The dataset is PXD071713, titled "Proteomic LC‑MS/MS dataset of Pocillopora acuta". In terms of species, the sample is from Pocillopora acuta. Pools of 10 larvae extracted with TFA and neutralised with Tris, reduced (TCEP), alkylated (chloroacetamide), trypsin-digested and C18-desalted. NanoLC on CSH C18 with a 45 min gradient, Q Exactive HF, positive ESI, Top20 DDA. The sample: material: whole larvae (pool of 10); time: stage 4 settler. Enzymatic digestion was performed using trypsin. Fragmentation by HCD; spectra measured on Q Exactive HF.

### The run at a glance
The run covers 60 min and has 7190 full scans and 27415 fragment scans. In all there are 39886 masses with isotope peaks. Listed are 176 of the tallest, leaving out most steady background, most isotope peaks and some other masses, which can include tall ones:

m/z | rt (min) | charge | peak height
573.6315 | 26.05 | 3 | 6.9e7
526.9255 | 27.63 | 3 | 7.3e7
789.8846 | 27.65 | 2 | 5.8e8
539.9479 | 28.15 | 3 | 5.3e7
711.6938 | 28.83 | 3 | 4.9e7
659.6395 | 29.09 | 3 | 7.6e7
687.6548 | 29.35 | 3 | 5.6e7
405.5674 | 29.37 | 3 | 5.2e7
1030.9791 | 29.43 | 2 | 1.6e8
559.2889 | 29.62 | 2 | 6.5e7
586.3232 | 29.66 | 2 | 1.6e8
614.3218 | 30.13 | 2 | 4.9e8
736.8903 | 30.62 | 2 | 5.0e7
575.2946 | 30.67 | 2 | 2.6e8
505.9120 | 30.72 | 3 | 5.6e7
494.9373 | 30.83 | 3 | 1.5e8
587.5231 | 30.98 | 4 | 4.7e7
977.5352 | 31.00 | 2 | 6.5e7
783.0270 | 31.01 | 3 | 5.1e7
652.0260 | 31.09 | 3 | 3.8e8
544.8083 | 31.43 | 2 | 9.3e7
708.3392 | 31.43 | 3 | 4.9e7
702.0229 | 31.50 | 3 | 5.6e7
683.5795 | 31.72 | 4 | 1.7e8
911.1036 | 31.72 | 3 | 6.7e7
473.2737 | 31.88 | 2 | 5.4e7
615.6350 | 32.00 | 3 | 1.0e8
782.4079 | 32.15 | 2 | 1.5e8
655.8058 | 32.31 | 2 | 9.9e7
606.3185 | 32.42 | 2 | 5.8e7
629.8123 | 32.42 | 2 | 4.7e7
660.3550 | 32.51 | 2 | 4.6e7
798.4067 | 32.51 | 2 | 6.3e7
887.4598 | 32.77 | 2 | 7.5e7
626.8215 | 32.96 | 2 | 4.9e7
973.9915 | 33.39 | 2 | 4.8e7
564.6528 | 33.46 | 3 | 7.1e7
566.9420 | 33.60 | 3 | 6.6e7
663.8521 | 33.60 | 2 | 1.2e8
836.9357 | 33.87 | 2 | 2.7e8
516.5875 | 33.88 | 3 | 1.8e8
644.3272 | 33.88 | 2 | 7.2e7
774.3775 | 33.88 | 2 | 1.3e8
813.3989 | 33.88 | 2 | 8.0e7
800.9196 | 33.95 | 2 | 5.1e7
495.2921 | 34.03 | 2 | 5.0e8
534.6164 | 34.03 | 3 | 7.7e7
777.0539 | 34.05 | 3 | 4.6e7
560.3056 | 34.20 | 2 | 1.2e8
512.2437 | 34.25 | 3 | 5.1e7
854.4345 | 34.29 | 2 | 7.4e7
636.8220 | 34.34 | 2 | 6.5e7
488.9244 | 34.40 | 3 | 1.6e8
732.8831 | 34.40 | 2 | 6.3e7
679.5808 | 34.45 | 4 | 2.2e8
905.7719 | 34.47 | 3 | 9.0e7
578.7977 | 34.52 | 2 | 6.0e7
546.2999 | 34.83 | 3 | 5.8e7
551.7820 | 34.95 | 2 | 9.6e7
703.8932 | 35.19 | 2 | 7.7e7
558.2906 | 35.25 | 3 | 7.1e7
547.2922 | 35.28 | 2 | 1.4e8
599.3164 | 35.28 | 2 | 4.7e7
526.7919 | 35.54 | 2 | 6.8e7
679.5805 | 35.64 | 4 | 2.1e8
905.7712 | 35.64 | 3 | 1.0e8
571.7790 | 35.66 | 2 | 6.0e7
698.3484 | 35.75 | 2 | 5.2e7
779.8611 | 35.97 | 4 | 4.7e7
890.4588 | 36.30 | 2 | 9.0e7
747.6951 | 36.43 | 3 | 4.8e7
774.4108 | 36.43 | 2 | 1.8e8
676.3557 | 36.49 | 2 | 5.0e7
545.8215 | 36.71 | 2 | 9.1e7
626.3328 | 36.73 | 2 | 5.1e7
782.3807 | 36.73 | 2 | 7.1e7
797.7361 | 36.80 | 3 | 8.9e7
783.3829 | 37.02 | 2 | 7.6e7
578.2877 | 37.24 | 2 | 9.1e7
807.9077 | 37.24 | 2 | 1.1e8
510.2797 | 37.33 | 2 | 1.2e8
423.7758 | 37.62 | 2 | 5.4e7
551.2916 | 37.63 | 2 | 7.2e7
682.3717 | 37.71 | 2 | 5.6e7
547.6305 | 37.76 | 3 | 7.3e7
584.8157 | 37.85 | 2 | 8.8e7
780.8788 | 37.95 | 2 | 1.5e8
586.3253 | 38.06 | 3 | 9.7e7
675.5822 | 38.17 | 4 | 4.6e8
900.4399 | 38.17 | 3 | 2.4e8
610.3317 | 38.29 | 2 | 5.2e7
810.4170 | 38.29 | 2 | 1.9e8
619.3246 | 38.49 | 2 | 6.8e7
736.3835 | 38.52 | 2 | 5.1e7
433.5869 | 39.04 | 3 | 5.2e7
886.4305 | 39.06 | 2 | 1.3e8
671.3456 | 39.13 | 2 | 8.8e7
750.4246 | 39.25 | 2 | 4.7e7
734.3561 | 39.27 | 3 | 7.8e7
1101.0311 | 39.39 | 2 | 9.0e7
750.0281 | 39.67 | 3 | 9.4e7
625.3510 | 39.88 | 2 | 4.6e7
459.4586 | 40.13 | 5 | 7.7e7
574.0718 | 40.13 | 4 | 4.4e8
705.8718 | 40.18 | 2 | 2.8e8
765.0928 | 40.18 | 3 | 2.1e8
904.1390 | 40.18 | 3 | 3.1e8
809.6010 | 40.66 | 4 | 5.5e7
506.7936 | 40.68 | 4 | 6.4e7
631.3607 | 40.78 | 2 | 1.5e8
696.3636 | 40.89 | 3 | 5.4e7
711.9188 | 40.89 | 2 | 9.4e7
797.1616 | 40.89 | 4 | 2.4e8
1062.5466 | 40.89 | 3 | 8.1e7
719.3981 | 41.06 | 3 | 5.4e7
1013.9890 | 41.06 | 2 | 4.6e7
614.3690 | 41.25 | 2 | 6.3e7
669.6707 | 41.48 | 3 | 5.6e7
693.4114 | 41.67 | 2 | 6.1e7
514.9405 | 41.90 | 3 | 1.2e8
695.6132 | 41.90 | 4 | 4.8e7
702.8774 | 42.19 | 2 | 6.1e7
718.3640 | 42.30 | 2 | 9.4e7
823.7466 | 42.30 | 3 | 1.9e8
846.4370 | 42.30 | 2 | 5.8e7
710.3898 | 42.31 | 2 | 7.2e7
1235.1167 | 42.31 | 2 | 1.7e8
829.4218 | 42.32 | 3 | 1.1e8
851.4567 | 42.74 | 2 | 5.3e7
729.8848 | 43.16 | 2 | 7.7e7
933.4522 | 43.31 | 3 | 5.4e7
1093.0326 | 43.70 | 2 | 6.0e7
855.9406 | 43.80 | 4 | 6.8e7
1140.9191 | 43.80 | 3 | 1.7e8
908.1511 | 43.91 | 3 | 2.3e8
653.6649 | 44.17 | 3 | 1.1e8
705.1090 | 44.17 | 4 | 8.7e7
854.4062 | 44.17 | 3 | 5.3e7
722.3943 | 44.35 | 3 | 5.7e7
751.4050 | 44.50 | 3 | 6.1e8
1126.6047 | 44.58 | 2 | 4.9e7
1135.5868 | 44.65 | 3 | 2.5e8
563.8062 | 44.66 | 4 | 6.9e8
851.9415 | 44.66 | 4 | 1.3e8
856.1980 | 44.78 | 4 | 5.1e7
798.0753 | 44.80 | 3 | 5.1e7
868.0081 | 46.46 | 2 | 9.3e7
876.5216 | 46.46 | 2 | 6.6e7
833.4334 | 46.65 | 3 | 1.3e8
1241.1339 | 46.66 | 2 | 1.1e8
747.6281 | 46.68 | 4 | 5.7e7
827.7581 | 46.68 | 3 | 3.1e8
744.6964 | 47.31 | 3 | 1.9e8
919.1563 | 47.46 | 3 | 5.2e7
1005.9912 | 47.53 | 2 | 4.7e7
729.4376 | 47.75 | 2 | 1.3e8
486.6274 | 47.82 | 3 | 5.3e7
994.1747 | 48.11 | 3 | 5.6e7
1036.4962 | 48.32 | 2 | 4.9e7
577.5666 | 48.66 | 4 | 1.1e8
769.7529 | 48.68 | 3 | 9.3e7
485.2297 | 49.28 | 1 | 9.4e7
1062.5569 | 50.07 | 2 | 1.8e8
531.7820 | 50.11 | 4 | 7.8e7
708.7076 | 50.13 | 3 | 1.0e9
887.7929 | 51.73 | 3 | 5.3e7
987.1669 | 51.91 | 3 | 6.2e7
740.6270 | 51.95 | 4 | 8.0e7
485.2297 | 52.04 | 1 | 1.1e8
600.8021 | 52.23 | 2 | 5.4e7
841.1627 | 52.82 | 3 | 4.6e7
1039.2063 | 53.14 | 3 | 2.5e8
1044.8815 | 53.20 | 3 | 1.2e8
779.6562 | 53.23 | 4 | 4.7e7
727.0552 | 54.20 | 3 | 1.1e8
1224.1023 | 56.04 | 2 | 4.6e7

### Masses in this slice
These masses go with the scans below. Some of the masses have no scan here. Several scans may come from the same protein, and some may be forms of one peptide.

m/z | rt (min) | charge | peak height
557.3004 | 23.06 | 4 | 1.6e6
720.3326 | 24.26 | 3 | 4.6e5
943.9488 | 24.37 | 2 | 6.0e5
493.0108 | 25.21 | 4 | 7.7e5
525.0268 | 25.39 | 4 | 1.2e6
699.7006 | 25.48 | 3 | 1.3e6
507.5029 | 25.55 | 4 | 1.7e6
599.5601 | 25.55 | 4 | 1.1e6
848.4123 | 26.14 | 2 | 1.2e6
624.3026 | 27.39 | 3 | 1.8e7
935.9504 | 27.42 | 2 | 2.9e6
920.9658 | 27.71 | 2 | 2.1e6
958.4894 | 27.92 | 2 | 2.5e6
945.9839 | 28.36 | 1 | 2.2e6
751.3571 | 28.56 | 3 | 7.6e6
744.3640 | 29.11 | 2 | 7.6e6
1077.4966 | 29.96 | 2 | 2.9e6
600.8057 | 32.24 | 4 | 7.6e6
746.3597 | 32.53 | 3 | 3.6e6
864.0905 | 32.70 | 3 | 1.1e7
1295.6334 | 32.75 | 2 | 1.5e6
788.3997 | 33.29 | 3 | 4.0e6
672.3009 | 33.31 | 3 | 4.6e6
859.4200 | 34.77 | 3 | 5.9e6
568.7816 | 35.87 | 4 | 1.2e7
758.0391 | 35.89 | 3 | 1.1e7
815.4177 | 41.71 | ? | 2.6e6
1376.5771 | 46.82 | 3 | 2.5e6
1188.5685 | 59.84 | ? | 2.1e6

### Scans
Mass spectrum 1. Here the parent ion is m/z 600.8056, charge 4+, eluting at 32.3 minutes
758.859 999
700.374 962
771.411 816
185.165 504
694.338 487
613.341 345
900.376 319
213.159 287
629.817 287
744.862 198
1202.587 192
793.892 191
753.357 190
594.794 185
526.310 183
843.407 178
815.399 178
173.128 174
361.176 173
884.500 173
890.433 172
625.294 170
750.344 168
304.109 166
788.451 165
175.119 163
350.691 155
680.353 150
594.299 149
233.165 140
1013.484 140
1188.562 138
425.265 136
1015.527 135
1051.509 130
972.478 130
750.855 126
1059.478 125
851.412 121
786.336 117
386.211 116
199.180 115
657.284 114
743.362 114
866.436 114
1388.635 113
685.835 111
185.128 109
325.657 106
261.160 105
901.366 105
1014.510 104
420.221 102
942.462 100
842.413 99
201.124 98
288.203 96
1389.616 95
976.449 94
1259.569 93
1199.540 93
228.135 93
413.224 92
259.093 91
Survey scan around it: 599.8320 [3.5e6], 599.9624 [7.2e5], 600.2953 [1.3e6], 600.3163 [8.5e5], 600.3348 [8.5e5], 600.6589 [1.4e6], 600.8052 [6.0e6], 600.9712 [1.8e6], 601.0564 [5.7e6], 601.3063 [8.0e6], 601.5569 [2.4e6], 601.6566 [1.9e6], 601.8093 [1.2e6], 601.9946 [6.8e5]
Top hit: KSLESERDELAEELASSTHLR (0.99)
Source protein: Myosin motor domain-containing protein (pdam_00005731, A0A3M6UZZ8, Pocillopora damicornis)
Peak assignments:
* 175.12 = y1 +R
* 288.20 = y2 +L
* 425.27 = y3 +H
* 526.31 = y4 +T
* 613.34 = y5 +S
* 700.37 = y6 +S
* 350.69 = y6²⁺
* 771.41 = y7 +A
* 386.21 = y7²⁺
* 884.50 = y8 +L
* 594.30 = b10²⁺
* 629.82 = b11²⁺ +A
* 694.34 = b12²⁺ +E
* 758.86 = b13²⁺ +E
* 815.40 = b14²⁺ +L
* 750.34 = b13-NH3²⁺
* 842.41 = b15-NH3²⁺
* 173.13 = int SL-CO
* 185.13 = int LA
* 201.12 = int SL
* 259.09 = int EE

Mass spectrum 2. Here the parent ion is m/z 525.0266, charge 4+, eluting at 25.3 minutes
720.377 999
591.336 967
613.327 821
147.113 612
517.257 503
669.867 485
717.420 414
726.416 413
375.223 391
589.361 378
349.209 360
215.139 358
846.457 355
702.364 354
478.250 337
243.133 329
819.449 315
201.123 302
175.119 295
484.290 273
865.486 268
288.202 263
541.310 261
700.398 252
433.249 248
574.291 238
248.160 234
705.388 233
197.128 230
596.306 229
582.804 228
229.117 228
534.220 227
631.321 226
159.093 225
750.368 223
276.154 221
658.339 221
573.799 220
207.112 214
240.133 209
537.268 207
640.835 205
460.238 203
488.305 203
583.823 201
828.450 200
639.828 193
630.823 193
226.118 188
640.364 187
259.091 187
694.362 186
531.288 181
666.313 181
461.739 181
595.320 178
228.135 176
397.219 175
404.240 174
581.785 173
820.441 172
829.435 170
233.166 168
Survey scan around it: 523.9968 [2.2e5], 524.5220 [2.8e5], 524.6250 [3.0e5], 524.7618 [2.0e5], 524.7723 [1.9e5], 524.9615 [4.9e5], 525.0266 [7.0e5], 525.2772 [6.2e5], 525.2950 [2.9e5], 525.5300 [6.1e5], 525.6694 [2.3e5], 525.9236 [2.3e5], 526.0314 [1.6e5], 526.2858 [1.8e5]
Top hit: QKHTQAVEELNVELETTK (0.99)
Source protein: Myosin motor domain-containing protein (pdam_00005731, A0A3M6UZZ8, Pocillopora damicornis)
Peak assignments:
* 147.11 = y1 +K
* 248.16 = y2 +T
* 349.21 = y3 +T
* 478.25 = y4 +E
* 591.34 = y5 +L
* 720.38 = y6 +E
* 819.45 = y7 +V
* 702.36 = y12²⁺
* 694.36 = b6
* 397.22 = b7²⁺ +V
* 461.74 = b8²⁺ +E
* 582.80 = b10²⁺ +EL
* 639.83 = b11²⁺ +N
* 460.24 = y4-H2O
* 240.13 = b2-NH3
* 517.26 = b9-H2O²⁺
* 573.80 = b10-H2O²⁺
* 574.29 = b10-NH3²⁺
* 630.82 = b11-H2O²⁺
* 631.32 = b11-H2O²⁺ isotope

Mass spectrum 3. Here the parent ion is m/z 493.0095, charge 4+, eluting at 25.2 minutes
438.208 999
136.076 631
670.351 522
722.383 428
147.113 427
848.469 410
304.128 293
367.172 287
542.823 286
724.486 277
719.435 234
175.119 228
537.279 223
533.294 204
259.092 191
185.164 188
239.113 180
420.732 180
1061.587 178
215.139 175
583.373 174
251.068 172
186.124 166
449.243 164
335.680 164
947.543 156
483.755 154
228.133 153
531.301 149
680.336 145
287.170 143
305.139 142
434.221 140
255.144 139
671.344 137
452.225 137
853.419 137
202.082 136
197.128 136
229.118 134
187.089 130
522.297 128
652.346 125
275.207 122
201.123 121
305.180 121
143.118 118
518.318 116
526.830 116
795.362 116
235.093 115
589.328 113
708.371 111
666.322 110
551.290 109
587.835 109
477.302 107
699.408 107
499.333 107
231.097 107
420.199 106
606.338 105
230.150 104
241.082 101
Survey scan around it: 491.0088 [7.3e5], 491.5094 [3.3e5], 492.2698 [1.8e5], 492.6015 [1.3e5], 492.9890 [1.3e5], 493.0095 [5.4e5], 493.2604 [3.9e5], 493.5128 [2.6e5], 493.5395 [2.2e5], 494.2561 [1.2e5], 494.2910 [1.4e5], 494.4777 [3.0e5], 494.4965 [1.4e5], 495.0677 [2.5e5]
Top hit: HTQAVEELNVELETTKK (0.99)
Source protein: Myosin motor domain-containing protein (pdam_00005731, A0A3M6UZZ8, Pocillopora damicornis)
Peak assignments:
* 147.11 = y1 +K
* 275.21 = y2 +K
* 477.30 = y4 +TT
* 606.34 = y5 +E
* 719.44 = y6 +L
* 848.47 = y7 +E
* 947.54 = y8 +V
* 1061.59 = y9 +N
* 531.30 = y9²⁺
* 587.84 = y10²⁺ +L
* 239.11 = b2 +HT
* 367.17 = b3 +Q
* 438.21 = b4 +A
* 537.28 = b5 +V
* 666.32 = b6 +E
* 795.36 = b7 +E
* 230.15 = y4-H2O²⁺
* 589.33 = y5-NH3
* 522.30 = y9-H2O²⁺
* 708.37 = y12-NH3²⁺
* 420.20 = b4-H2O

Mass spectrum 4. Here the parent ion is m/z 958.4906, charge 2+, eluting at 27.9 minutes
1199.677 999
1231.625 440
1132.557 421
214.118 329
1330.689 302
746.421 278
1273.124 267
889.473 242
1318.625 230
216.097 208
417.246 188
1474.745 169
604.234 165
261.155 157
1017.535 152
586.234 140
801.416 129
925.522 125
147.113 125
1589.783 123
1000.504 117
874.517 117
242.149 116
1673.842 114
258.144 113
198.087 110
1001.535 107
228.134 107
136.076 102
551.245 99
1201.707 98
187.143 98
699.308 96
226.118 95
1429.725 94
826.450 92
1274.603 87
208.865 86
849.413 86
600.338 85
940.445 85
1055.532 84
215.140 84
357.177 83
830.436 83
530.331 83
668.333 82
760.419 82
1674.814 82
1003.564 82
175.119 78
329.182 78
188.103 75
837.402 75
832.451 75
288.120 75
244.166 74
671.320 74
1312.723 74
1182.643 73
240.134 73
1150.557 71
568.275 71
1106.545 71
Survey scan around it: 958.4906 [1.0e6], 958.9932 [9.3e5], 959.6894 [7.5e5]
Top hit: LQDEVDDVQLNLEKEK via the M+1 peak (0.65)
Source protein: Myosin motor domain-containing protein (pdam_00005731, A0A3M6UZZ8, Pocillopora damicornis), if the peptide is right
Peak assignments:
* 147.11 = y1 +K
* 760.42 = y6
* 1330.69 = y11
* 1429.73 = y12 +V
* 1673.84 = y14 +DE
* 837.40 = y14²⁺
* 242.15 = b2 +LQ
* 357.18 = b3 +D
* 258.14 = y2-H2O
* 329.18 = a3

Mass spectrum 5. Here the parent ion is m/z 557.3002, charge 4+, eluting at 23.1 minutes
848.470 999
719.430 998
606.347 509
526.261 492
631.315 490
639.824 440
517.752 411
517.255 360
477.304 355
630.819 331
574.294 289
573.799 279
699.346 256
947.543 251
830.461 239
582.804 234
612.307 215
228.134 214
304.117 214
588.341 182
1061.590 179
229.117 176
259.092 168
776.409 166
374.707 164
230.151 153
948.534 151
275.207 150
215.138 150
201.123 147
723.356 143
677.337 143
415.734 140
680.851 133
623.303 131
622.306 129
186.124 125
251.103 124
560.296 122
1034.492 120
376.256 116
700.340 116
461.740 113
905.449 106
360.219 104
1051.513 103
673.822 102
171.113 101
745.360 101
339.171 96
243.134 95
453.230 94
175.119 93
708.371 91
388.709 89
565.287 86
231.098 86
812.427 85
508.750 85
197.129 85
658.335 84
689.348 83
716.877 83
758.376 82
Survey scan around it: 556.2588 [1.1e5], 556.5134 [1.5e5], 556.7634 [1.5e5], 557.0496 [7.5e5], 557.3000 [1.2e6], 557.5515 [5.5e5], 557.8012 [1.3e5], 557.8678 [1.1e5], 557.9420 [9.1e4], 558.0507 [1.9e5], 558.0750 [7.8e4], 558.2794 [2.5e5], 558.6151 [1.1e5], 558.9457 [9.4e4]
Top hit: QKHTQAVEELNVELETTKK via the M+1 peak (0.99)
Source protein: Myosin motor domain-containing protein (pdam_00005731, A0A3M6UZZ8, Pocillopora damicornis)
Peak assignments:
* 275.21 = y2 +KK
* 376.26 = y3 +T
* 477.30 = y4 +T
* 606.35 = y5 +E
* 719.43 = y6 +L
* 360.22 = y6²⁺
* 848.47 = y7 +E
* 947.54 = y8 +V
* 1061.59 = y9 +N
* 716.88 = y12²⁺ +EEL
* 461.74 = b8²⁺
* 1051.51 = b9 +E
* 526.26 = b9²⁺
* 582.80 = b10²⁺ +L
* 639.82 = b11²⁺ +N
* 230.15 = y4-H2O²⁺
* 588.34 = y5-H2O
* 830.46 = y7-H2O
* 415.73 = y7-H2O²⁺
* 708.37 = y12-NH3²⁺
* 677.34 = b6-NH3
* 339.17 = b6-NH3²⁺
* 776.41 = b7-NH3
* 388.71 = b7-NH3²⁺
* 905.45 = b8-NH3
* 453.23 = b8-NH3²⁺
* 1034.49 = b9-NH3
* 517.26 = b9-H2O²⁺
* 517.75 = b9-NH3²⁺
* 573.80 = b10-H2O²⁺
* 574.29 = b10-NH3²⁺
* 630.82 = b11-H2O²⁺
* 631.32 = b11-NH3²⁺
* 680.85 = b12-NH3²⁺
* 745.36 = b13-NH3²⁺
* 171.11 = int AV
* 201.12 = int VE-CO
* 215.14 = int EL-CO
* 228.13 = int LN
* 229.12 = int VE
* 231.10 = int ET
* 243.13 = int EL
* 259.09 = int EE

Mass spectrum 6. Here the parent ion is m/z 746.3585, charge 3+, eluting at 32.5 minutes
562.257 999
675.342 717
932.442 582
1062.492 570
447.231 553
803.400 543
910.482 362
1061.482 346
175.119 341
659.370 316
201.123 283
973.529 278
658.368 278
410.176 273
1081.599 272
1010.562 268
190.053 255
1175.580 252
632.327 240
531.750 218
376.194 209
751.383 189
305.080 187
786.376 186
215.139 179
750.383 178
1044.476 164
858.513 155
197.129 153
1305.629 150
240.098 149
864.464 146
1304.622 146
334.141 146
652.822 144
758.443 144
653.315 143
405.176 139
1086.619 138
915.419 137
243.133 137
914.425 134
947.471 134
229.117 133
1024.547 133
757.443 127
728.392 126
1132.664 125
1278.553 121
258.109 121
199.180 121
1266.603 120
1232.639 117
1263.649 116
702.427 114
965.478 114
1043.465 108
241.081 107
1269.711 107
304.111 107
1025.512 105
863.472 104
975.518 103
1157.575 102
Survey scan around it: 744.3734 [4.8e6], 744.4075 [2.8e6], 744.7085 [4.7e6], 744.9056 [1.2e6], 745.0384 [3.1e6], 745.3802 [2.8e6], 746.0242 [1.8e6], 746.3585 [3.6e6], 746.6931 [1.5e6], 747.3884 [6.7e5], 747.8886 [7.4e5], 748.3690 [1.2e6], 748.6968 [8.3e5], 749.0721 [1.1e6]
Top hit: KKIEMDMADLEEQLDASNR via the M+1 peak (0.99)
Source protein: Myosin motor domain-containing protein (pdam_00005731, A0A3M6UZZ8, Pocillopora damicornis)
Peak assignments:
* 175.12 = y1 +R
* 376.19 = y3 +SN
* 447.23 = y4 +A
* 562.26 = y5 +D
* 675.34 = y6 +L
* 803.40 = y7 +Q
* 932.44 = y8 +E
* 1061.48 = y9 +E
* 947.47 = b8
* 1062.49 = b9 +D
* 531.75 = b9²⁺
* 1175.58 = b10 +L
* 1304.62 = b11 +E
* 786.38 = y7-NH3
* 914.43 = y8-H2O
* 915.42 = y8-NH3
* 1044.48 = b9-H2O
* 1157.58 = b10-H2O
* 201.12 = int DL-CO
* 215.14 = int IE-CO
* 229.12 = int DL
* 240.10 = int EQ-H2O
* 243.13 = int IE
* 258.11 = int EQ
* 1305.63 = b11 isotope

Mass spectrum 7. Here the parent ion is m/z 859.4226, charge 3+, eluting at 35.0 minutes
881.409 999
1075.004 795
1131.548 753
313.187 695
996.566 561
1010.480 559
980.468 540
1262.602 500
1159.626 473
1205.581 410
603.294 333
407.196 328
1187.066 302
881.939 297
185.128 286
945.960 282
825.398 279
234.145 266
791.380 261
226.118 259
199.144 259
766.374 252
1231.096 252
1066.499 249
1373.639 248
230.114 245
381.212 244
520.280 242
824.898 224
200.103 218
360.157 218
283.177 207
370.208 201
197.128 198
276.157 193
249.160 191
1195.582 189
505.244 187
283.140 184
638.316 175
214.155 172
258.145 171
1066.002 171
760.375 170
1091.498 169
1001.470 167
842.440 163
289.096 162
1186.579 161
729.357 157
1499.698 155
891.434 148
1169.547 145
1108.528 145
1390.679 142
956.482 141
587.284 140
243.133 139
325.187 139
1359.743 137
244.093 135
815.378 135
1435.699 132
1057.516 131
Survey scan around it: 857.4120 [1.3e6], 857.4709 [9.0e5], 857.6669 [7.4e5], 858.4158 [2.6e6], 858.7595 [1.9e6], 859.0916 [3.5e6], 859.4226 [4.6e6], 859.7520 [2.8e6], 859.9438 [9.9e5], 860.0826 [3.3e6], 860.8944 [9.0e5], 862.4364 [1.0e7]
Top hit: IAQLEEELEEERTQNELLMEK via the M+2 peak (0.99)
Source protein: Myosin motor domain-containing protein (pdam_00005731, A0A3M6UZZ8, Pocillopora damicornis)
Peak assignments:
* 276.16 = y2 +EK
* 407.20 = y3 +M
* 520.28 = y4 +L
* 760.38 = y12²⁺
* 824.90 = y13²⁺ +E
* 945.96 = y15²⁺ +EL
* 1010.48 = y16²⁺ +E
* 1075.00 = y17²⁺ +E
* 1131.55 = y18²⁺ +L
* 1195.58 = y19²⁺ +Q
* 1231.10 = y20²⁺ +A
* 185.13 = b2 +IA
* 313.19 = b3 +Q
* 258.15 = y2-H2O
* 1001.47 = y16-H2O²⁺
* 1066.00 = y17-H2O²⁺
* 1066.50 = y17-NH3²⁺
* 1186.58 = y19-H2O²⁺
* 1187.07 = y19-NH3²⁺
* 1205.58 = b20-H2O²⁺
* 825.40 = y13²⁺ isotope

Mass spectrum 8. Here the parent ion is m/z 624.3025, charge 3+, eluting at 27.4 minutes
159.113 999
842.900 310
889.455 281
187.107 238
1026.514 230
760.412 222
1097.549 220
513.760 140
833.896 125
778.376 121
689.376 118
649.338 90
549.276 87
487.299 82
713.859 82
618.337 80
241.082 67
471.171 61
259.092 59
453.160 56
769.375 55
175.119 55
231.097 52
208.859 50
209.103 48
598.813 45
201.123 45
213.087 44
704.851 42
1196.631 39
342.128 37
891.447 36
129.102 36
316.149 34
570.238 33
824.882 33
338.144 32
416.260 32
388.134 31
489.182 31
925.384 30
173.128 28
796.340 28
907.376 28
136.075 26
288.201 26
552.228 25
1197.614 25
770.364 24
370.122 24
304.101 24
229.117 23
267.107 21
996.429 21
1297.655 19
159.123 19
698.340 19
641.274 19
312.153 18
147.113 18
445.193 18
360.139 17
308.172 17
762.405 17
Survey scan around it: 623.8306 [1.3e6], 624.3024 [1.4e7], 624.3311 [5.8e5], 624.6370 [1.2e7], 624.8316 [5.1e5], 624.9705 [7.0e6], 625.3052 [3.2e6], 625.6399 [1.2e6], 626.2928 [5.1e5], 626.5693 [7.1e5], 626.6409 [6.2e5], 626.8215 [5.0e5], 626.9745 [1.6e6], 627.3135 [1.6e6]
Top hit: unknown

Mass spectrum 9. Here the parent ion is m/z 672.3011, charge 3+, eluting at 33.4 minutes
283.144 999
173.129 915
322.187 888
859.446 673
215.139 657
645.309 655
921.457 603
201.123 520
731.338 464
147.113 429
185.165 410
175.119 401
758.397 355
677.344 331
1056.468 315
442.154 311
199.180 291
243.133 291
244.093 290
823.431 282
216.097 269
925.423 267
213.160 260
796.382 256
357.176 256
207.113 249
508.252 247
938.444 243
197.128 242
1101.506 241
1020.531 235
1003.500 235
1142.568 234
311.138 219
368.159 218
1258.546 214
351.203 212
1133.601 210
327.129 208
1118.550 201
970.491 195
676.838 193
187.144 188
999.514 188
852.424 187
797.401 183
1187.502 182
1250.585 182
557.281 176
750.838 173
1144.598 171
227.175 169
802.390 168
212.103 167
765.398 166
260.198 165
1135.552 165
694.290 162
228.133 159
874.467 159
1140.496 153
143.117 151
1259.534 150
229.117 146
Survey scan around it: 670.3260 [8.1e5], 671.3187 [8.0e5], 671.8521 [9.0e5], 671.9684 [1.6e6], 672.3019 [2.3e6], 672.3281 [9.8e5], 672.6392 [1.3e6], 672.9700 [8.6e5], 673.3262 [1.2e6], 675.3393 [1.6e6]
Top hit: AAQNELEAMMESKDDFGK via the M+1 peak (0.85)
Source protein: Myosin motor domain-containing protein (pdam_00005731, A0A3M6UZZ8, Pocillopora damicornis)
Peak assignments:
* 147.11 = y1 +K
* 351.20 = y3 +FG
* 796.38 = y7
* 925.42 = y8 +E
* 1056.47 = y9 +M
* 1187.50 = y10 +M
* 1258.55 = y11 +A
* 694.29 = y12²⁺ +E
* 750.84 = y13²⁺ +L
* 368.16 = b4-NH3

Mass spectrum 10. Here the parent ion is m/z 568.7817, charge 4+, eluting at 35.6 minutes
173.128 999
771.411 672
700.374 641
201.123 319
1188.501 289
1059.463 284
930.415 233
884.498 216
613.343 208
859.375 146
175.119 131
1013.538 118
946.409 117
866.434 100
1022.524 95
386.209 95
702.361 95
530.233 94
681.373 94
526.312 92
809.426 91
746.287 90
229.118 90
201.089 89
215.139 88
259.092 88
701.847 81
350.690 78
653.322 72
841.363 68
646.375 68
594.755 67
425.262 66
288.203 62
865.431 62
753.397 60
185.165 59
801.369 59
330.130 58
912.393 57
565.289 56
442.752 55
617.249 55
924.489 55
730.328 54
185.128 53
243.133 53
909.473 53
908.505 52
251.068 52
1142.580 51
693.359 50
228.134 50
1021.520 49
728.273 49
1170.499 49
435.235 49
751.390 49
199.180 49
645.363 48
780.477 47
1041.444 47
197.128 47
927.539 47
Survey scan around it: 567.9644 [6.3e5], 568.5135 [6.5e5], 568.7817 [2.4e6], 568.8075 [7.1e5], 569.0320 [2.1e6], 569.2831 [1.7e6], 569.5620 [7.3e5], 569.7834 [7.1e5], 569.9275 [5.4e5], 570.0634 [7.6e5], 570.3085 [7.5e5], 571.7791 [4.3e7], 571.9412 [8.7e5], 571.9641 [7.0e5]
Relative to scan 1, the neutral mass is about 128.10 Da lighter. The peaks in common include that scan's y3, y4, y5, y6, y6²⁺, y7, y7²⁺ and y8.
Top hit: SLESERDELAEELASSTHLR (0.99)
Source protein: Myosin motor domain-containing protein (pdam_00005731, A0A3M6UZZ8, Pocillopora damicornis)
Peak assignments:
* 175.12 = y1 +R
* 288.20 = y2 +L
* 425.26 = y3 +H
* 526.31 = y4 +T
* 613.34 = y5 +S
* 700.37 = y6 +S
* 350.69 = y6²⁺
* 771.41 = y7 +A
* 386.21 = y7²⁺
* 884.50 = y8 +L
* 442.75 = y8²⁺
* 1013.54 = y9 +E
* 1142.58 = y10 +E
* 201.12 = b2 +SL
* 946.41 = b8
* 753.40 = y7-H2O
* 173.13 = a2
* 185.13 = int LA
* 201.09 = int AE
* 215.14 = int LE-CO
* 243.13 = int LE
* 259.09 = int EE
* 330.13 = int AEE

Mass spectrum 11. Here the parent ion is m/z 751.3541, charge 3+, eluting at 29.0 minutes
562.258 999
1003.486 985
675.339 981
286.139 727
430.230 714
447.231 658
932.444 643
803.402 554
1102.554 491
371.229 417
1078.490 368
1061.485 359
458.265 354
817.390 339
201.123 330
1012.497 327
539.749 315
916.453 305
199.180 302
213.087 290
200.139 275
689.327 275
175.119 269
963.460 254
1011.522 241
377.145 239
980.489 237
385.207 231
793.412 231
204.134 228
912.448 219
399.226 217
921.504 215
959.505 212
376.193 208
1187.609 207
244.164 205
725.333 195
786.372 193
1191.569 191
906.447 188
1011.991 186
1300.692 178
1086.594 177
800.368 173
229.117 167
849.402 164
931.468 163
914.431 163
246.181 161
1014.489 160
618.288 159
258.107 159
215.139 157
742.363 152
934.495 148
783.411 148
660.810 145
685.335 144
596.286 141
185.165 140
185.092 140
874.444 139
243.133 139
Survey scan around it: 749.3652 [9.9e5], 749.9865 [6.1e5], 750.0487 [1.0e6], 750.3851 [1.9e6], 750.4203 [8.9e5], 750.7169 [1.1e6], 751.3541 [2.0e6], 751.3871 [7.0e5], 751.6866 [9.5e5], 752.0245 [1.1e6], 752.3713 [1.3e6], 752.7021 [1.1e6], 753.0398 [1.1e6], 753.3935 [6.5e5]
Top hit: KKIEM[+15.9949]DMADLEEQLDASNR (0.55); KKIEMDM[+15.9949]ADLEEQLDASNR (0.45)
Source protein: Myosin motor domain-containing protein (pdam_00005731, A0A3M6UZZ8, Pocillopora damicornis)
Peak assignments for the leading candidate:
* 175.12 = y1 +R
* 376.19 = y3 +SN
* 447.23 = y4 +A
* 562.26 = y5 +D
* 675.34 = y6 +L
* 803.40 = y7 +Q
* 932.44 = y8 +E
* 1061.49 = y9 +E
* 963.46 = b8
* 1078.49 = b9 +D
* 539.75 = b9²⁺
* 1191.57 = b10 +L
* 596.29 = b10²⁺
* 660.81 = b11²⁺ +E
* 725.33 = b12²⁺ +E
* 786.37 = y7-NH3
* 914.43 = y8-H2O
* 1014.49 = b9-CH4SO
* 371.23 = int KIE

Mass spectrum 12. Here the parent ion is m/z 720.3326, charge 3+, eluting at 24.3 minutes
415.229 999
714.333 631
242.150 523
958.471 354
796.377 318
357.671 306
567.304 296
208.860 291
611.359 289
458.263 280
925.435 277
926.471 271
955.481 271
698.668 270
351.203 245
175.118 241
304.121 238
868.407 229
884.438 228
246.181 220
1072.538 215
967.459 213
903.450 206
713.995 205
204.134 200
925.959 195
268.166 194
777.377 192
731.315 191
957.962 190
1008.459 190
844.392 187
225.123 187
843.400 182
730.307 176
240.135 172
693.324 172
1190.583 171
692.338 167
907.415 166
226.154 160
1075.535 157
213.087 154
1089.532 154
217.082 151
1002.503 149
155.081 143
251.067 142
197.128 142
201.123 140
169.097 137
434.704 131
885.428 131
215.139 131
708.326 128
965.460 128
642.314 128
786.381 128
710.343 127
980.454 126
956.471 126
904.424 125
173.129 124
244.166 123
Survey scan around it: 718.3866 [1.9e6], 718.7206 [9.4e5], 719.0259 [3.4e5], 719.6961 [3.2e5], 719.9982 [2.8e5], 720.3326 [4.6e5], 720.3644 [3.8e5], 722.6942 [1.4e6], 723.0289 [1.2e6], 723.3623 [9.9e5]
Top hit: KAAQNELEAMM[+15.9949]ESKDDFGK via the M+1 peak (0.45); KAAQNELEAM[+15.9949]MESKDDFGK via the M+1 peak (0.30)
Source protein: Myosin motor domain-containing protein (pdam_00005731, A0A3M6UZZ8, Pocillopora damicornis), if the peptide is right
Peak assignments for the leading candidate:
* 204.13 = y2 +GK
* 351.20 = y3 +F
* 796.38 = y7
* 925.44 = y8 +E
* 642.31 = b6
* 884.44 = b8 +LE
* 955.48 = b9 +A
* 692.34 = y6-NH3
* 907.42 = y8-H2O
* 1008.46 = y9-CH4SO
* 714.00 = precursor-H2O³⁺
* 714.33 = precursor-NH3³⁺

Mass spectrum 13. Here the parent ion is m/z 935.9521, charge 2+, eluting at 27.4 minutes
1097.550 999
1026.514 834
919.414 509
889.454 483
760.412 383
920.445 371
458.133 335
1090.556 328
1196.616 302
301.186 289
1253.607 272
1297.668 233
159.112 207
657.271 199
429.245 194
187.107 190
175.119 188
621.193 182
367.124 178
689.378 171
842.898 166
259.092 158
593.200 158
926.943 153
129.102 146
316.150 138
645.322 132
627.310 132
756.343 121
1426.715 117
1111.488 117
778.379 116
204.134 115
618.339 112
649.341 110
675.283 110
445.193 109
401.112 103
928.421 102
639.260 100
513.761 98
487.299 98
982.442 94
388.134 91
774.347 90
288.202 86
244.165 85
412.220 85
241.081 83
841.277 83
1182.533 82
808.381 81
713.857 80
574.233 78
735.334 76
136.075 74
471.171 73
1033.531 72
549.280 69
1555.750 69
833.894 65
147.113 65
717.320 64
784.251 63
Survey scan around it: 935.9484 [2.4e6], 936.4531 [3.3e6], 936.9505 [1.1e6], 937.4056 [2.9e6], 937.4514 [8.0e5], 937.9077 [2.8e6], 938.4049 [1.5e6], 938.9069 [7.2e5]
Top hit: unassigned

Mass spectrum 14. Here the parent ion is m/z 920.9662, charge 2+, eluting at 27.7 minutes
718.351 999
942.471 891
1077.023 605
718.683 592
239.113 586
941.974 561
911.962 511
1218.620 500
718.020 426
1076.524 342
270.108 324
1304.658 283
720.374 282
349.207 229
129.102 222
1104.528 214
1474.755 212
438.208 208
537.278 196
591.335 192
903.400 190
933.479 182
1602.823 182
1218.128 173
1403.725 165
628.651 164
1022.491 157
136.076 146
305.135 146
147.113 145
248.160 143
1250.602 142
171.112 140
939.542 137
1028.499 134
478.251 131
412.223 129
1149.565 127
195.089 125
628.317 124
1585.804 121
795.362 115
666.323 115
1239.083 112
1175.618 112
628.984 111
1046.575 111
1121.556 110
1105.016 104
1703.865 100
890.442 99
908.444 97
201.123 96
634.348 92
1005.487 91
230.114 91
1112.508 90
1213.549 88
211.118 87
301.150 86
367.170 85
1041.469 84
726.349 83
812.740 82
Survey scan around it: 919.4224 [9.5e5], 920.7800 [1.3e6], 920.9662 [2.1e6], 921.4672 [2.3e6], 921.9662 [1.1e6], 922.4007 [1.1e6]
Against scan 3, this peptide measures about 128.09 Da lighter. Shared peaks include that scan's b2, b3, b4, b5, b6, b7 and y1. Shifted by that mass: that scan's y4 to 349.21 (y3 here), y5 to 478.25 (y4 here), y6 to 591.34 (y5 here), y7 to 720.37 (y6 here), y9 to 933.48 (y8 here).
Top hit: HTQAVEELNVELETTK (0.99)
Source protein: Myosin motor domain-containing protein (pdam_00005731, A0A3M6UZZ8, Pocillopora damicornis)
Peak assignments:
* 147.11 = y1 +K
* 248.16 = y2 +T
* 349.21 = y3 +T
* 478.25 = y4 +E
* 591.34 = y5 +L
* 720.37 = y6 +E
* 933.48 = y8 +NV
* 1046.58 = y9 +L
* 1175.62 = y10 +E
* 1304.66 = y11 +E
* 1403.73 = y12 +V
* 1474.76 = y13 +A
* 1602.82 = y14 +Q
* 1703.87 = y15 +T
* 239.11 = b2 +HT
* 367.17 = b3 +Q
* 438.21 = b4 +A
* 537.28 = b5 +V
* 666.32 = b6 +E
* 795.36 = b7 +E
* 908.44 = b8 +L
* 1022.49 = b9 +N
* 1121.56 = b10 +V
* 1250.60 = b11 +E
* 129.10 = y1-H2O
* 1585.80 = y14-NH3
* 890.44 = b8-H2O
* 1104.53 = b10-NH3
* 211.12 = a2
* 911.96 = precursor-H2O²⁺
* 301.15 = int TQA

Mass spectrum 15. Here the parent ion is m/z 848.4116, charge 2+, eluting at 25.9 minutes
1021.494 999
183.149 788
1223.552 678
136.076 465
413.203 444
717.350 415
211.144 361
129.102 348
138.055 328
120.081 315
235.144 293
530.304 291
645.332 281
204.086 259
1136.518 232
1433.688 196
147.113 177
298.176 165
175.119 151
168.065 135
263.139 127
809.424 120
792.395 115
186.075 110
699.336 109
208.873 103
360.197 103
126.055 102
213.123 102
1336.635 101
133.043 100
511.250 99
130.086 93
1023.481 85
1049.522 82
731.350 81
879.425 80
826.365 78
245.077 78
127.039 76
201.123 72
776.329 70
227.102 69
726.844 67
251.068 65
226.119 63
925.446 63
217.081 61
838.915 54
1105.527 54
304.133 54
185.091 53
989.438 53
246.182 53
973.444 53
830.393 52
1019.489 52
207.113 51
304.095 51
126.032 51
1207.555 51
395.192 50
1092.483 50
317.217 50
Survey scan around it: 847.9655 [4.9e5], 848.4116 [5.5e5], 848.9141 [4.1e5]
Top hit: YVPISDPDSNYQAVK (0.99)
Source protein: 6-phosphogluconolactonase (pdam_00017866, A0A3M6TDA2, Pocillopora damicornis)
Peak assignments:
* 147.11 = y1 +K
* 246.18 = y2 +V
* 317.22 = y3 +A
* 809.42 = y7
* 1021.49 = y9 +PD
* 511.25 = y9²⁺
* 1136.52 = y10 +D
* 1223.55 = y11 +S
* 1336.64 = y12 +I
* 1433.69 = y13 +P
* 717.35 = y13²⁺
* 263.14 = b2 +YV
* 129.10 = y1-H2O
* 130.09 = y1-NH3
* 792.40 = y7-NH3
* 235.14 = a2
* 183.15 = int PI-CO
* 201.12 = int IS
* 211.14 = int PI
* 298.18 = int PIS
* 413.20 = int PISD
* 136.08 = imm Y

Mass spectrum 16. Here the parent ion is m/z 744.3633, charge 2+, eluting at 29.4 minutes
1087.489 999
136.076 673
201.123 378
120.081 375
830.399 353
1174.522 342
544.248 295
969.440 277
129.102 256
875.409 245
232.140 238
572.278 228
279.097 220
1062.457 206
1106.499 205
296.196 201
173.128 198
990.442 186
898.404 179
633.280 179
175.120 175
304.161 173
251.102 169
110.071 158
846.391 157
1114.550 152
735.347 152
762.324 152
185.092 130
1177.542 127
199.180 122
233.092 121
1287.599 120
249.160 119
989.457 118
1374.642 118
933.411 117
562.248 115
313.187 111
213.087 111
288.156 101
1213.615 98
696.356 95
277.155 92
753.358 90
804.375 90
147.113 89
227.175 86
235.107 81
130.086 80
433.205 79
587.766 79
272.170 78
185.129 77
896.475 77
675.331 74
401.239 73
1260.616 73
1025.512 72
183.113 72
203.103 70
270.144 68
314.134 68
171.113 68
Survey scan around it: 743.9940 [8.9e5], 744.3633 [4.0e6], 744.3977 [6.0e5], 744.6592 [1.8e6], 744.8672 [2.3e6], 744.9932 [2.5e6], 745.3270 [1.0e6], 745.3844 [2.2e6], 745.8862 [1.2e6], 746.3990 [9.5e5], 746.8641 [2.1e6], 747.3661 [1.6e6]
Top hit: IAQLEEELEEER (0.90)
Source protein: Myosin motor domain-containing protein (pdam_00005731, A0A3M6UZZ8, Pocillopora damicornis)
Peak assignments:
* 175.12 = y1 +R
* 304.16 = y2 +E
* 433.21 = y3 +E
* 562.25 = y4 +E
* 675.33 = y5 +L
* 804.38 = y6 +E
* 933.41 = y7 +E
* 1062.46 = y8 +E
* 1374.64 = y11 +AQL
* 185.13 = b2 +IA
* 313.19 = b3 +Q

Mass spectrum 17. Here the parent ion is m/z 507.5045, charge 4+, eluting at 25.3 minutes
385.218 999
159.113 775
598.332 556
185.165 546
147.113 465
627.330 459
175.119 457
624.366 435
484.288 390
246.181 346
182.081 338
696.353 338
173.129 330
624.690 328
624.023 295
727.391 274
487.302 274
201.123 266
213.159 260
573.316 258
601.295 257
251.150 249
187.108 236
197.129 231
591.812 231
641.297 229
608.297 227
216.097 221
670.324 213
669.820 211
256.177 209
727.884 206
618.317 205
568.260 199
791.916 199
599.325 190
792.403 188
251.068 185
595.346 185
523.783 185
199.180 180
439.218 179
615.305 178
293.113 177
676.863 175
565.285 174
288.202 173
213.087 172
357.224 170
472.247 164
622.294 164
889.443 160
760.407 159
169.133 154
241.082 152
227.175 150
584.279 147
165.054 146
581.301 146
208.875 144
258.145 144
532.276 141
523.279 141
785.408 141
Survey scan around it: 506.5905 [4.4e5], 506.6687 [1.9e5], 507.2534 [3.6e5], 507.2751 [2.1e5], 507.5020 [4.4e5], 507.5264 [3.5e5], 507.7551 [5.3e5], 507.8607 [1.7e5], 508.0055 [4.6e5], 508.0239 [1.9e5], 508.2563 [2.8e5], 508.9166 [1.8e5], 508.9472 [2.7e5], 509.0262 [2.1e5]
Top hit: RVEVNFNNDEIKEYEK via the M+1 peak (0.90)
Source protein: Glycerol-3-phosphate dehydrogenase (pdam_00013696, A0A3M6UK65, Pocillopora damicornis)
Peak assignments:
* 147.11 = y1 +K
* 439.22 = y3 +YE
* 568.26 = y4 +E
* 696.35 = y5 +K
* 584.28 = y9²⁺
* 641.30 = y10²⁺ +N
* 256.18 = b2 +RV
* 385.22 = b3 +E
* 484.29 = b4 +V
* 598.33 = b5 +N
* 258.15 = y2-H2O
* 581.30 = b5-NH3
* 727.39 = b6-H2O
* 357.22 = a3

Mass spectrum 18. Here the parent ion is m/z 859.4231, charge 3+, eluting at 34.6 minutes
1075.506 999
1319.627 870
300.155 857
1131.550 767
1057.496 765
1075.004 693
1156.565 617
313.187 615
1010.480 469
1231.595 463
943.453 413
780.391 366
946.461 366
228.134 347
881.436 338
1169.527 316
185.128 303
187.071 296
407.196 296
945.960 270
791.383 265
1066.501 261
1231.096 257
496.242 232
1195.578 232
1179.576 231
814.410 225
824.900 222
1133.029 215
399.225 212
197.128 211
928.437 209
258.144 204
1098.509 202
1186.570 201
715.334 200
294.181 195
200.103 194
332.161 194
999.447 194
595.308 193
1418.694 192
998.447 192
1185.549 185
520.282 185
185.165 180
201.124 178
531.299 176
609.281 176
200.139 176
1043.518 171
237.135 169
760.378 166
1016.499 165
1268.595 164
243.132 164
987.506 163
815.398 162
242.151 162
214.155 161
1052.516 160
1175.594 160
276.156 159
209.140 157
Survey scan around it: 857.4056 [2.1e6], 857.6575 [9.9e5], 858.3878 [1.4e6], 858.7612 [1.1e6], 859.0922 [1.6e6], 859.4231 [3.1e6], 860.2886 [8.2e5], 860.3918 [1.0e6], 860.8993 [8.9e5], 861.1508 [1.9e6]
Top hit: IAQLEEELEEERTQNELLMEK via the M+2 peak (0.99)
Source protein: Myosin motor domain-containing protein (pdam_00005731, A0A3M6UZZ8, Pocillopora damicornis)
Peak assignments:
* 276.16 = y2 +EK
* 407.20 = y3 +M
* 520.28 = y4 +L
* 760.38 = y12²⁺
* 824.90 = y13²⁺ +E
* 881.44 = y14²⁺ +L
* 945.96 = y15²⁺ +E
* 1010.48 = y16²⁺ +E
* 1075.00 = y17²⁺ +E
* 1131.55 = y18²⁺ +L
* 1195.58 = y19²⁺ +Q
* 1231.10 = y20²⁺ +A
* 185.13 = b2 +IA
* 313.19 = b3 +Q
* 258.14 = y2-H2O
* 1066.50 = y17-NH3²⁺
* 1186.57 = y19-H2O²⁺
* 946.46 = y15²⁺ isotope
* 1075.51 = y17²⁺ isotope
* 1231.60 = y20²⁺ isotope

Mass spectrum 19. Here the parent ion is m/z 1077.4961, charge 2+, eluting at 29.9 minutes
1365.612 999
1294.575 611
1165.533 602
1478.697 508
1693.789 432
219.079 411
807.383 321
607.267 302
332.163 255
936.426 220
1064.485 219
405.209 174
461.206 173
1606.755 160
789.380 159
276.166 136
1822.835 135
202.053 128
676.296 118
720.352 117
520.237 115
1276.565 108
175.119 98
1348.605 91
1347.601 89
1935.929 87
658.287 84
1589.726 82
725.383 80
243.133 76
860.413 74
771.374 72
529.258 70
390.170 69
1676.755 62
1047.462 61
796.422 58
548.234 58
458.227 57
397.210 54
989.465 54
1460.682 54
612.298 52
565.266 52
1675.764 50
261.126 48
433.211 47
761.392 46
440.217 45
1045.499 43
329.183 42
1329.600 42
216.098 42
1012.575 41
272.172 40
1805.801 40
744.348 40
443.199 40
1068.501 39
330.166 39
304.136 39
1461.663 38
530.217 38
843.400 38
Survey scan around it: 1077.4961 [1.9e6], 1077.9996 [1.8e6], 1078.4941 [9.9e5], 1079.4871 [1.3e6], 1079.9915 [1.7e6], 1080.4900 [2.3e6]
Top hit: AM[+15.9949]LESQLAETQESLSDETR (0.99)
Source protein: Myosin motor domain-containing protein (pdam_00005731, A0A3M6UZZ8, Pocillopora damicornis)
Peak assignments:
* 175.12 = y1 +R
* 276.17 = y2 +T
* 405.21 = y3 +E
* 520.24 = y4 +D
* 607.27 = y5 +S
* 720.35 = y6 +L
* 807.38 = y7 +S
* 936.43 = y8 +E
* 1064.49 = y9 +Q
* 1165.53 = y10 +T
* 1294.58 = y11 +E
* 1365.61 = y12 +A
* 1478.70 = y13 +L
* 1606.76 = y14 +Q
* 1693.79 = y15 +S
* 1822.84 = y16 +E
* 1935.93 = y17 +L
* 219.08 = b2 +AM[+15.9949]
* 332.16 = b3 +L
* 461.21 = b4 +E
* 548.23 = b5 +S
* 676.30 = b6 +Q
* 789.38 = b7 +L
* 860.41 = b8 +A
* 989.47 = b9 +E
* 1347.60 = b12 +TQE
* 1047.46 = y9-NH3
* 1276.57 = y11-H2O
* 1460.68 = y13-H2O
* 1461.66 = y13-NH3
* 1589.73 = y14-NH3
* 1675.76 = y15-H2O
* 1676.76 = y15-NH3
* 1805.80 = y16-NH3
* 397.21 = b4-CH4SO
* 443.20 = b4-H2O
* 612.30 = b6-CH4SO
* 658.29 = b6-H2O
* 725.38 = b7-CH4SO
* 771.37 = b7-H2O
* 796.42 = b8-CH4SO
* 1329.60 = b12-H2O
* 433.21 = a4
* 1045.50 = precursor-CH4SO²⁺
* 216.10 = int SQ
* 243.13 = int LE
* 261.13 = int M[+15.9949]L
* 329.18 = int SQL
* 330.17 = int LES
* 390.17 = int M[+15.9949]LE
* 458.23 = int LESQ
* 1348.61 = b12 isotope

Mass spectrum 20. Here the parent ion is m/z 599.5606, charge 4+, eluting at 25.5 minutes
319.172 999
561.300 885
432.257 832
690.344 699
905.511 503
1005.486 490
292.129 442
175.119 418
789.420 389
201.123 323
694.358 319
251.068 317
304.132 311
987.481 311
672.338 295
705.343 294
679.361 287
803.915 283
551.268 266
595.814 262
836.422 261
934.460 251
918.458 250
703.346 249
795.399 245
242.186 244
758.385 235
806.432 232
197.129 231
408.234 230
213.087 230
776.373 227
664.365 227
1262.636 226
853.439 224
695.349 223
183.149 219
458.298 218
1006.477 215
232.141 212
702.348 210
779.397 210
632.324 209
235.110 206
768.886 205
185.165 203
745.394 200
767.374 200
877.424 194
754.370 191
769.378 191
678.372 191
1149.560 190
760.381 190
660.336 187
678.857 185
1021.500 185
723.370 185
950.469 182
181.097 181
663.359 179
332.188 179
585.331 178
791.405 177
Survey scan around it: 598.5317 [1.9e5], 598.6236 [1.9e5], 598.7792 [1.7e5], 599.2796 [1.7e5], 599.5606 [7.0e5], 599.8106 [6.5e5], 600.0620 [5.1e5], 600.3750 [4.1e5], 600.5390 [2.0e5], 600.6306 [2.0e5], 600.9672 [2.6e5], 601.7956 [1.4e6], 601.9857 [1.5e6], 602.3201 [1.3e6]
Top hit: AKAHLEEGNAQLKSEVEELGSR (0.99)
Source protein: Myosin motor domain-containing protein (pdam_00005731, A0A3M6UZZ8, Pocillopora damicornis)
Peak assignments:
* 175.12 = y1 +R
* 319.17 = y3 +GS
* 432.26 = y4 +L
* 561.30 = y5 +E
* 690.34 = y6 +E
* 789.42 = y7 +V
* 918.46 = y8 +E
* 1005.49 = y9 +S
* 723.37 = y13²⁺
* 408.23 = b4
* 779.40 = b7 +LEE
* 836.42 = b8 +G
* 950.47 = b9 +N
* 1021.50 = b10 +A
* 1149.56 = b11 +Q
* 1262.64 = b12 +L
* 803.92 = b15²⁺ +KSE
* 853.44 = b16²⁺ +V
* 672.34 = y6-H2O
* 987.48 = y9-H2O
* 678.86 = y12-H2O²⁺
* 679.36 = y12-NH3²⁺
* 795.40 = b15-NH3²⁺
* 242.19 = int LK

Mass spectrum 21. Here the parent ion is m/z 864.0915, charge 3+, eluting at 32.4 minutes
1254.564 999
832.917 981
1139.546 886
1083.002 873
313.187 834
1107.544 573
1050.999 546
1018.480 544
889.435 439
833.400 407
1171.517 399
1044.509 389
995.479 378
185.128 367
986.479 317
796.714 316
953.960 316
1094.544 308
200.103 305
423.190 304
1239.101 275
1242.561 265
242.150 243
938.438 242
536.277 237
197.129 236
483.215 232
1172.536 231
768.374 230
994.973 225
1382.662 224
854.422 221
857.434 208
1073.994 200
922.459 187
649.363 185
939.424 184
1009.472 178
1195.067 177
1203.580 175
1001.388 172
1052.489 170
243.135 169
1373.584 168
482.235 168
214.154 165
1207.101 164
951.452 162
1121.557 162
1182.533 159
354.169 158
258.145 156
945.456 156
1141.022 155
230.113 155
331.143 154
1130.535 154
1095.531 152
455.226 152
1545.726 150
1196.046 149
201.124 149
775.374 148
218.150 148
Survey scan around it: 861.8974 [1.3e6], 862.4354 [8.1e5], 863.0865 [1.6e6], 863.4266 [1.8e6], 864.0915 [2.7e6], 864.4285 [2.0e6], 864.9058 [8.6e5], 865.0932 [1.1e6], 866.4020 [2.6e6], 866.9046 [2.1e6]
Top hit: IAQLEEELEEERTQNELLM[+15.9949]EK (0.99)
Source protein: Myosin motor domain-containing protein (pdam_00005731, A0A3M6UZZ8, Pocillopora damicornis)
Peak assignments:
* 423.19 = y3 +M[+15.9949]EK
* 536.28 = y4 +L
* 649.36 = y5 +L
* 1121.56 = y9
* 768.37 = y12²⁺ +EER
* 889.44 = y14²⁺ +LE
* 953.96 = y15²⁺ +E
* 1018.48 = y16²⁺ +E
* 1083.00 = y17²⁺ +E
* 1139.55 = y18²⁺ +L
* 1203.58 = y19²⁺ +Q
* 1239.10 = y20²⁺ +A
* 185.13 = b2 +IA
* 313.19 = b3 +Q
* 258.15 = y2-H2O
* 857.43 = y14-CH4SO²⁺
* 945.46 = y15-NH3²⁺
* 986.48 = y16-CH4SO²⁺
* 1009.47 = y16-H2O²⁺
* 1051.00 = y17-CH4SO²⁺
* 1073.99 = y17-H2O²⁺
* 1107.54 = y18-CH4SO²⁺
* 1130.54 = y18-H2O²⁺
* 1195.07 = y19-NH3²⁺
* 1207.10 = y20-CH4SO²⁺

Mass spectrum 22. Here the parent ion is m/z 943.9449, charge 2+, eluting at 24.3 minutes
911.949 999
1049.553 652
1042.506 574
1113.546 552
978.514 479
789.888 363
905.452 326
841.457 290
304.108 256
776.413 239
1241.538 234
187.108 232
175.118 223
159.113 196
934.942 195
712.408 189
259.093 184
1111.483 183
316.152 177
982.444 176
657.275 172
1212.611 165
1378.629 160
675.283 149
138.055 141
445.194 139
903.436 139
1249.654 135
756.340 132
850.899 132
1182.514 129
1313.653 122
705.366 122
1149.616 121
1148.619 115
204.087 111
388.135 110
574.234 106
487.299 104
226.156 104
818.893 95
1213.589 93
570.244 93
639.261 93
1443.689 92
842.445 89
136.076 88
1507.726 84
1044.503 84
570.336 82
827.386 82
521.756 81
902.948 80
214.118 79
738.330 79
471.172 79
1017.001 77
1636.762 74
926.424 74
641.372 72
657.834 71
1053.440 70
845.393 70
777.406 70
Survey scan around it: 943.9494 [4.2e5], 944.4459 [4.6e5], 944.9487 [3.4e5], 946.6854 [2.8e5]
Top hit: unassigned

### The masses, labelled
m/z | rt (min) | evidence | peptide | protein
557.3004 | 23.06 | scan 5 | QKHTQAVEELNVELETTKK via the M+1 peak | Myosin motor domain-containing protein (A0A3M6UZZ8)
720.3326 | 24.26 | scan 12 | KAAQNELEAMM[+15.9949]ESKDDFGK via the M+1 peak (only a guess) | Myosin motor domain-containing protein (A0A3M6UZZ8), if the peptide is right
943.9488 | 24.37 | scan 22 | not assigned | -
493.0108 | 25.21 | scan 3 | HTQAVEELNVELETTKK | Myosin motor domain-containing protein (A0A3M6UZZ8)
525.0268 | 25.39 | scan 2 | QKHTQAVEELNVELETTK | Myosin motor domain-containing protein (A0A3M6UZZ8)
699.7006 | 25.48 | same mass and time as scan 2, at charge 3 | QKHTQAVEELNVELETTK | Myosin motor domain-containing protein (A0A3M6UZZ8)
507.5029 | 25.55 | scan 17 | RVEVNFNNDEIKEYEK via the M+1 peak | Glycerol-3-phosphate dehydrogenase (A0A3M6UK65)
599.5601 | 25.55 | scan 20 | AKAHLEEGNAQLKSEVEELGSR | Myosin motor domain-containing protein (A0A3M6UZZ8)
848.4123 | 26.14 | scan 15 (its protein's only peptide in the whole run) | YVPISDPDSNYQAVK | 6-phosphogluconolactonase (A0A3M6TDA2) (rests on one peptide)
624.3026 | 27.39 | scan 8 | not assigned | -
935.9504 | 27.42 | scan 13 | not assigned | -
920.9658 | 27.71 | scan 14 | HTQAVEELNVELETTK | Myosin motor domain-containing protein (A0A3M6UZZ8)
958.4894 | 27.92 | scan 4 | LQDEVDDVQLNLEKEK via the M+1 peak (uncertain) | Myosin motor domain-containing protein (A0A3M6UZZ8), if the peptide is right
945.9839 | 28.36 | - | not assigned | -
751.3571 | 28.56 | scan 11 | KKIEM[+15.9949]DMADLEEQLDASNR (site uncertain) | Myosin motor domain-containing protein (A0A3M6UZZ8)
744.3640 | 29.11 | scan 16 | IAQLEEELEEER | Myosin motor domain-containing protein (A0A3M6UZZ8)
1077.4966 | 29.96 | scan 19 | AM[+15.9949]LESQLAETQESLSDETR | Myosin motor domain-containing protein (A0A3M6UZZ8)
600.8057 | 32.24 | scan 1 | KSLESERDELAEELASSTHLR | Myosin motor domain-containing protein (A0A3M6UZZ8)
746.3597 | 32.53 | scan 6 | KKIEMDMADLEEQLDASNR via the M+1 peak | Myosin motor domain-containing protein (A0A3M6UZZ8)
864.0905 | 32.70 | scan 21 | IAQLEEELEEERTQNELLM[+15.9949]EK | Myosin motor domain-containing protein (A0A3M6UZZ8)
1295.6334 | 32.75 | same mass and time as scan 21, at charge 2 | IAQLEEELEEERTQNELLM[+15.9949]EK | Myosin motor domain-containing protein (A0A3M6UZZ8)
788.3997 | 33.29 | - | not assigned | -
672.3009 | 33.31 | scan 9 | AAQNELEAMMESKDDFGK via the M+1 peak | Myosin motor domain-containing protein (A0A3M6UZZ8)
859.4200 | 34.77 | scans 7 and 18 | IAQLEEELEEERTQNELLMEK via the M+2 peak | Myosin motor domain-containing protein (A0A3M6UZZ8)
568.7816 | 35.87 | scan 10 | SLESERDELAEELASSTHLR | Myosin motor domain-containing protein (A0A3M6UZZ8)
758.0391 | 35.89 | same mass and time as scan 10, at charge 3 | SLESERDELAEELASSTHLR | Myosin motor domain-containing protein (A0A3M6UZZ8)
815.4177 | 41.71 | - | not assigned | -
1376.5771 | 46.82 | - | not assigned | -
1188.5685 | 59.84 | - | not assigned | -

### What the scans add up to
- Scans 1, 2, 3, 5, 6, 7, 9, 10, 11, 14, 16, 18, 19, 20 and 21: 12 peptides of Myosin motor domain-containing protein (pdam_00005731, A0A3M6UZZ8, Pocillopora damicornis). These scans cover residues 1203-1221, 1229-1250, 1315-1333, 1512-1529, 1624-1642, 1708-1728 and 1742-1762 of its 1976 residues. Scans 4 and 12 may belong here too.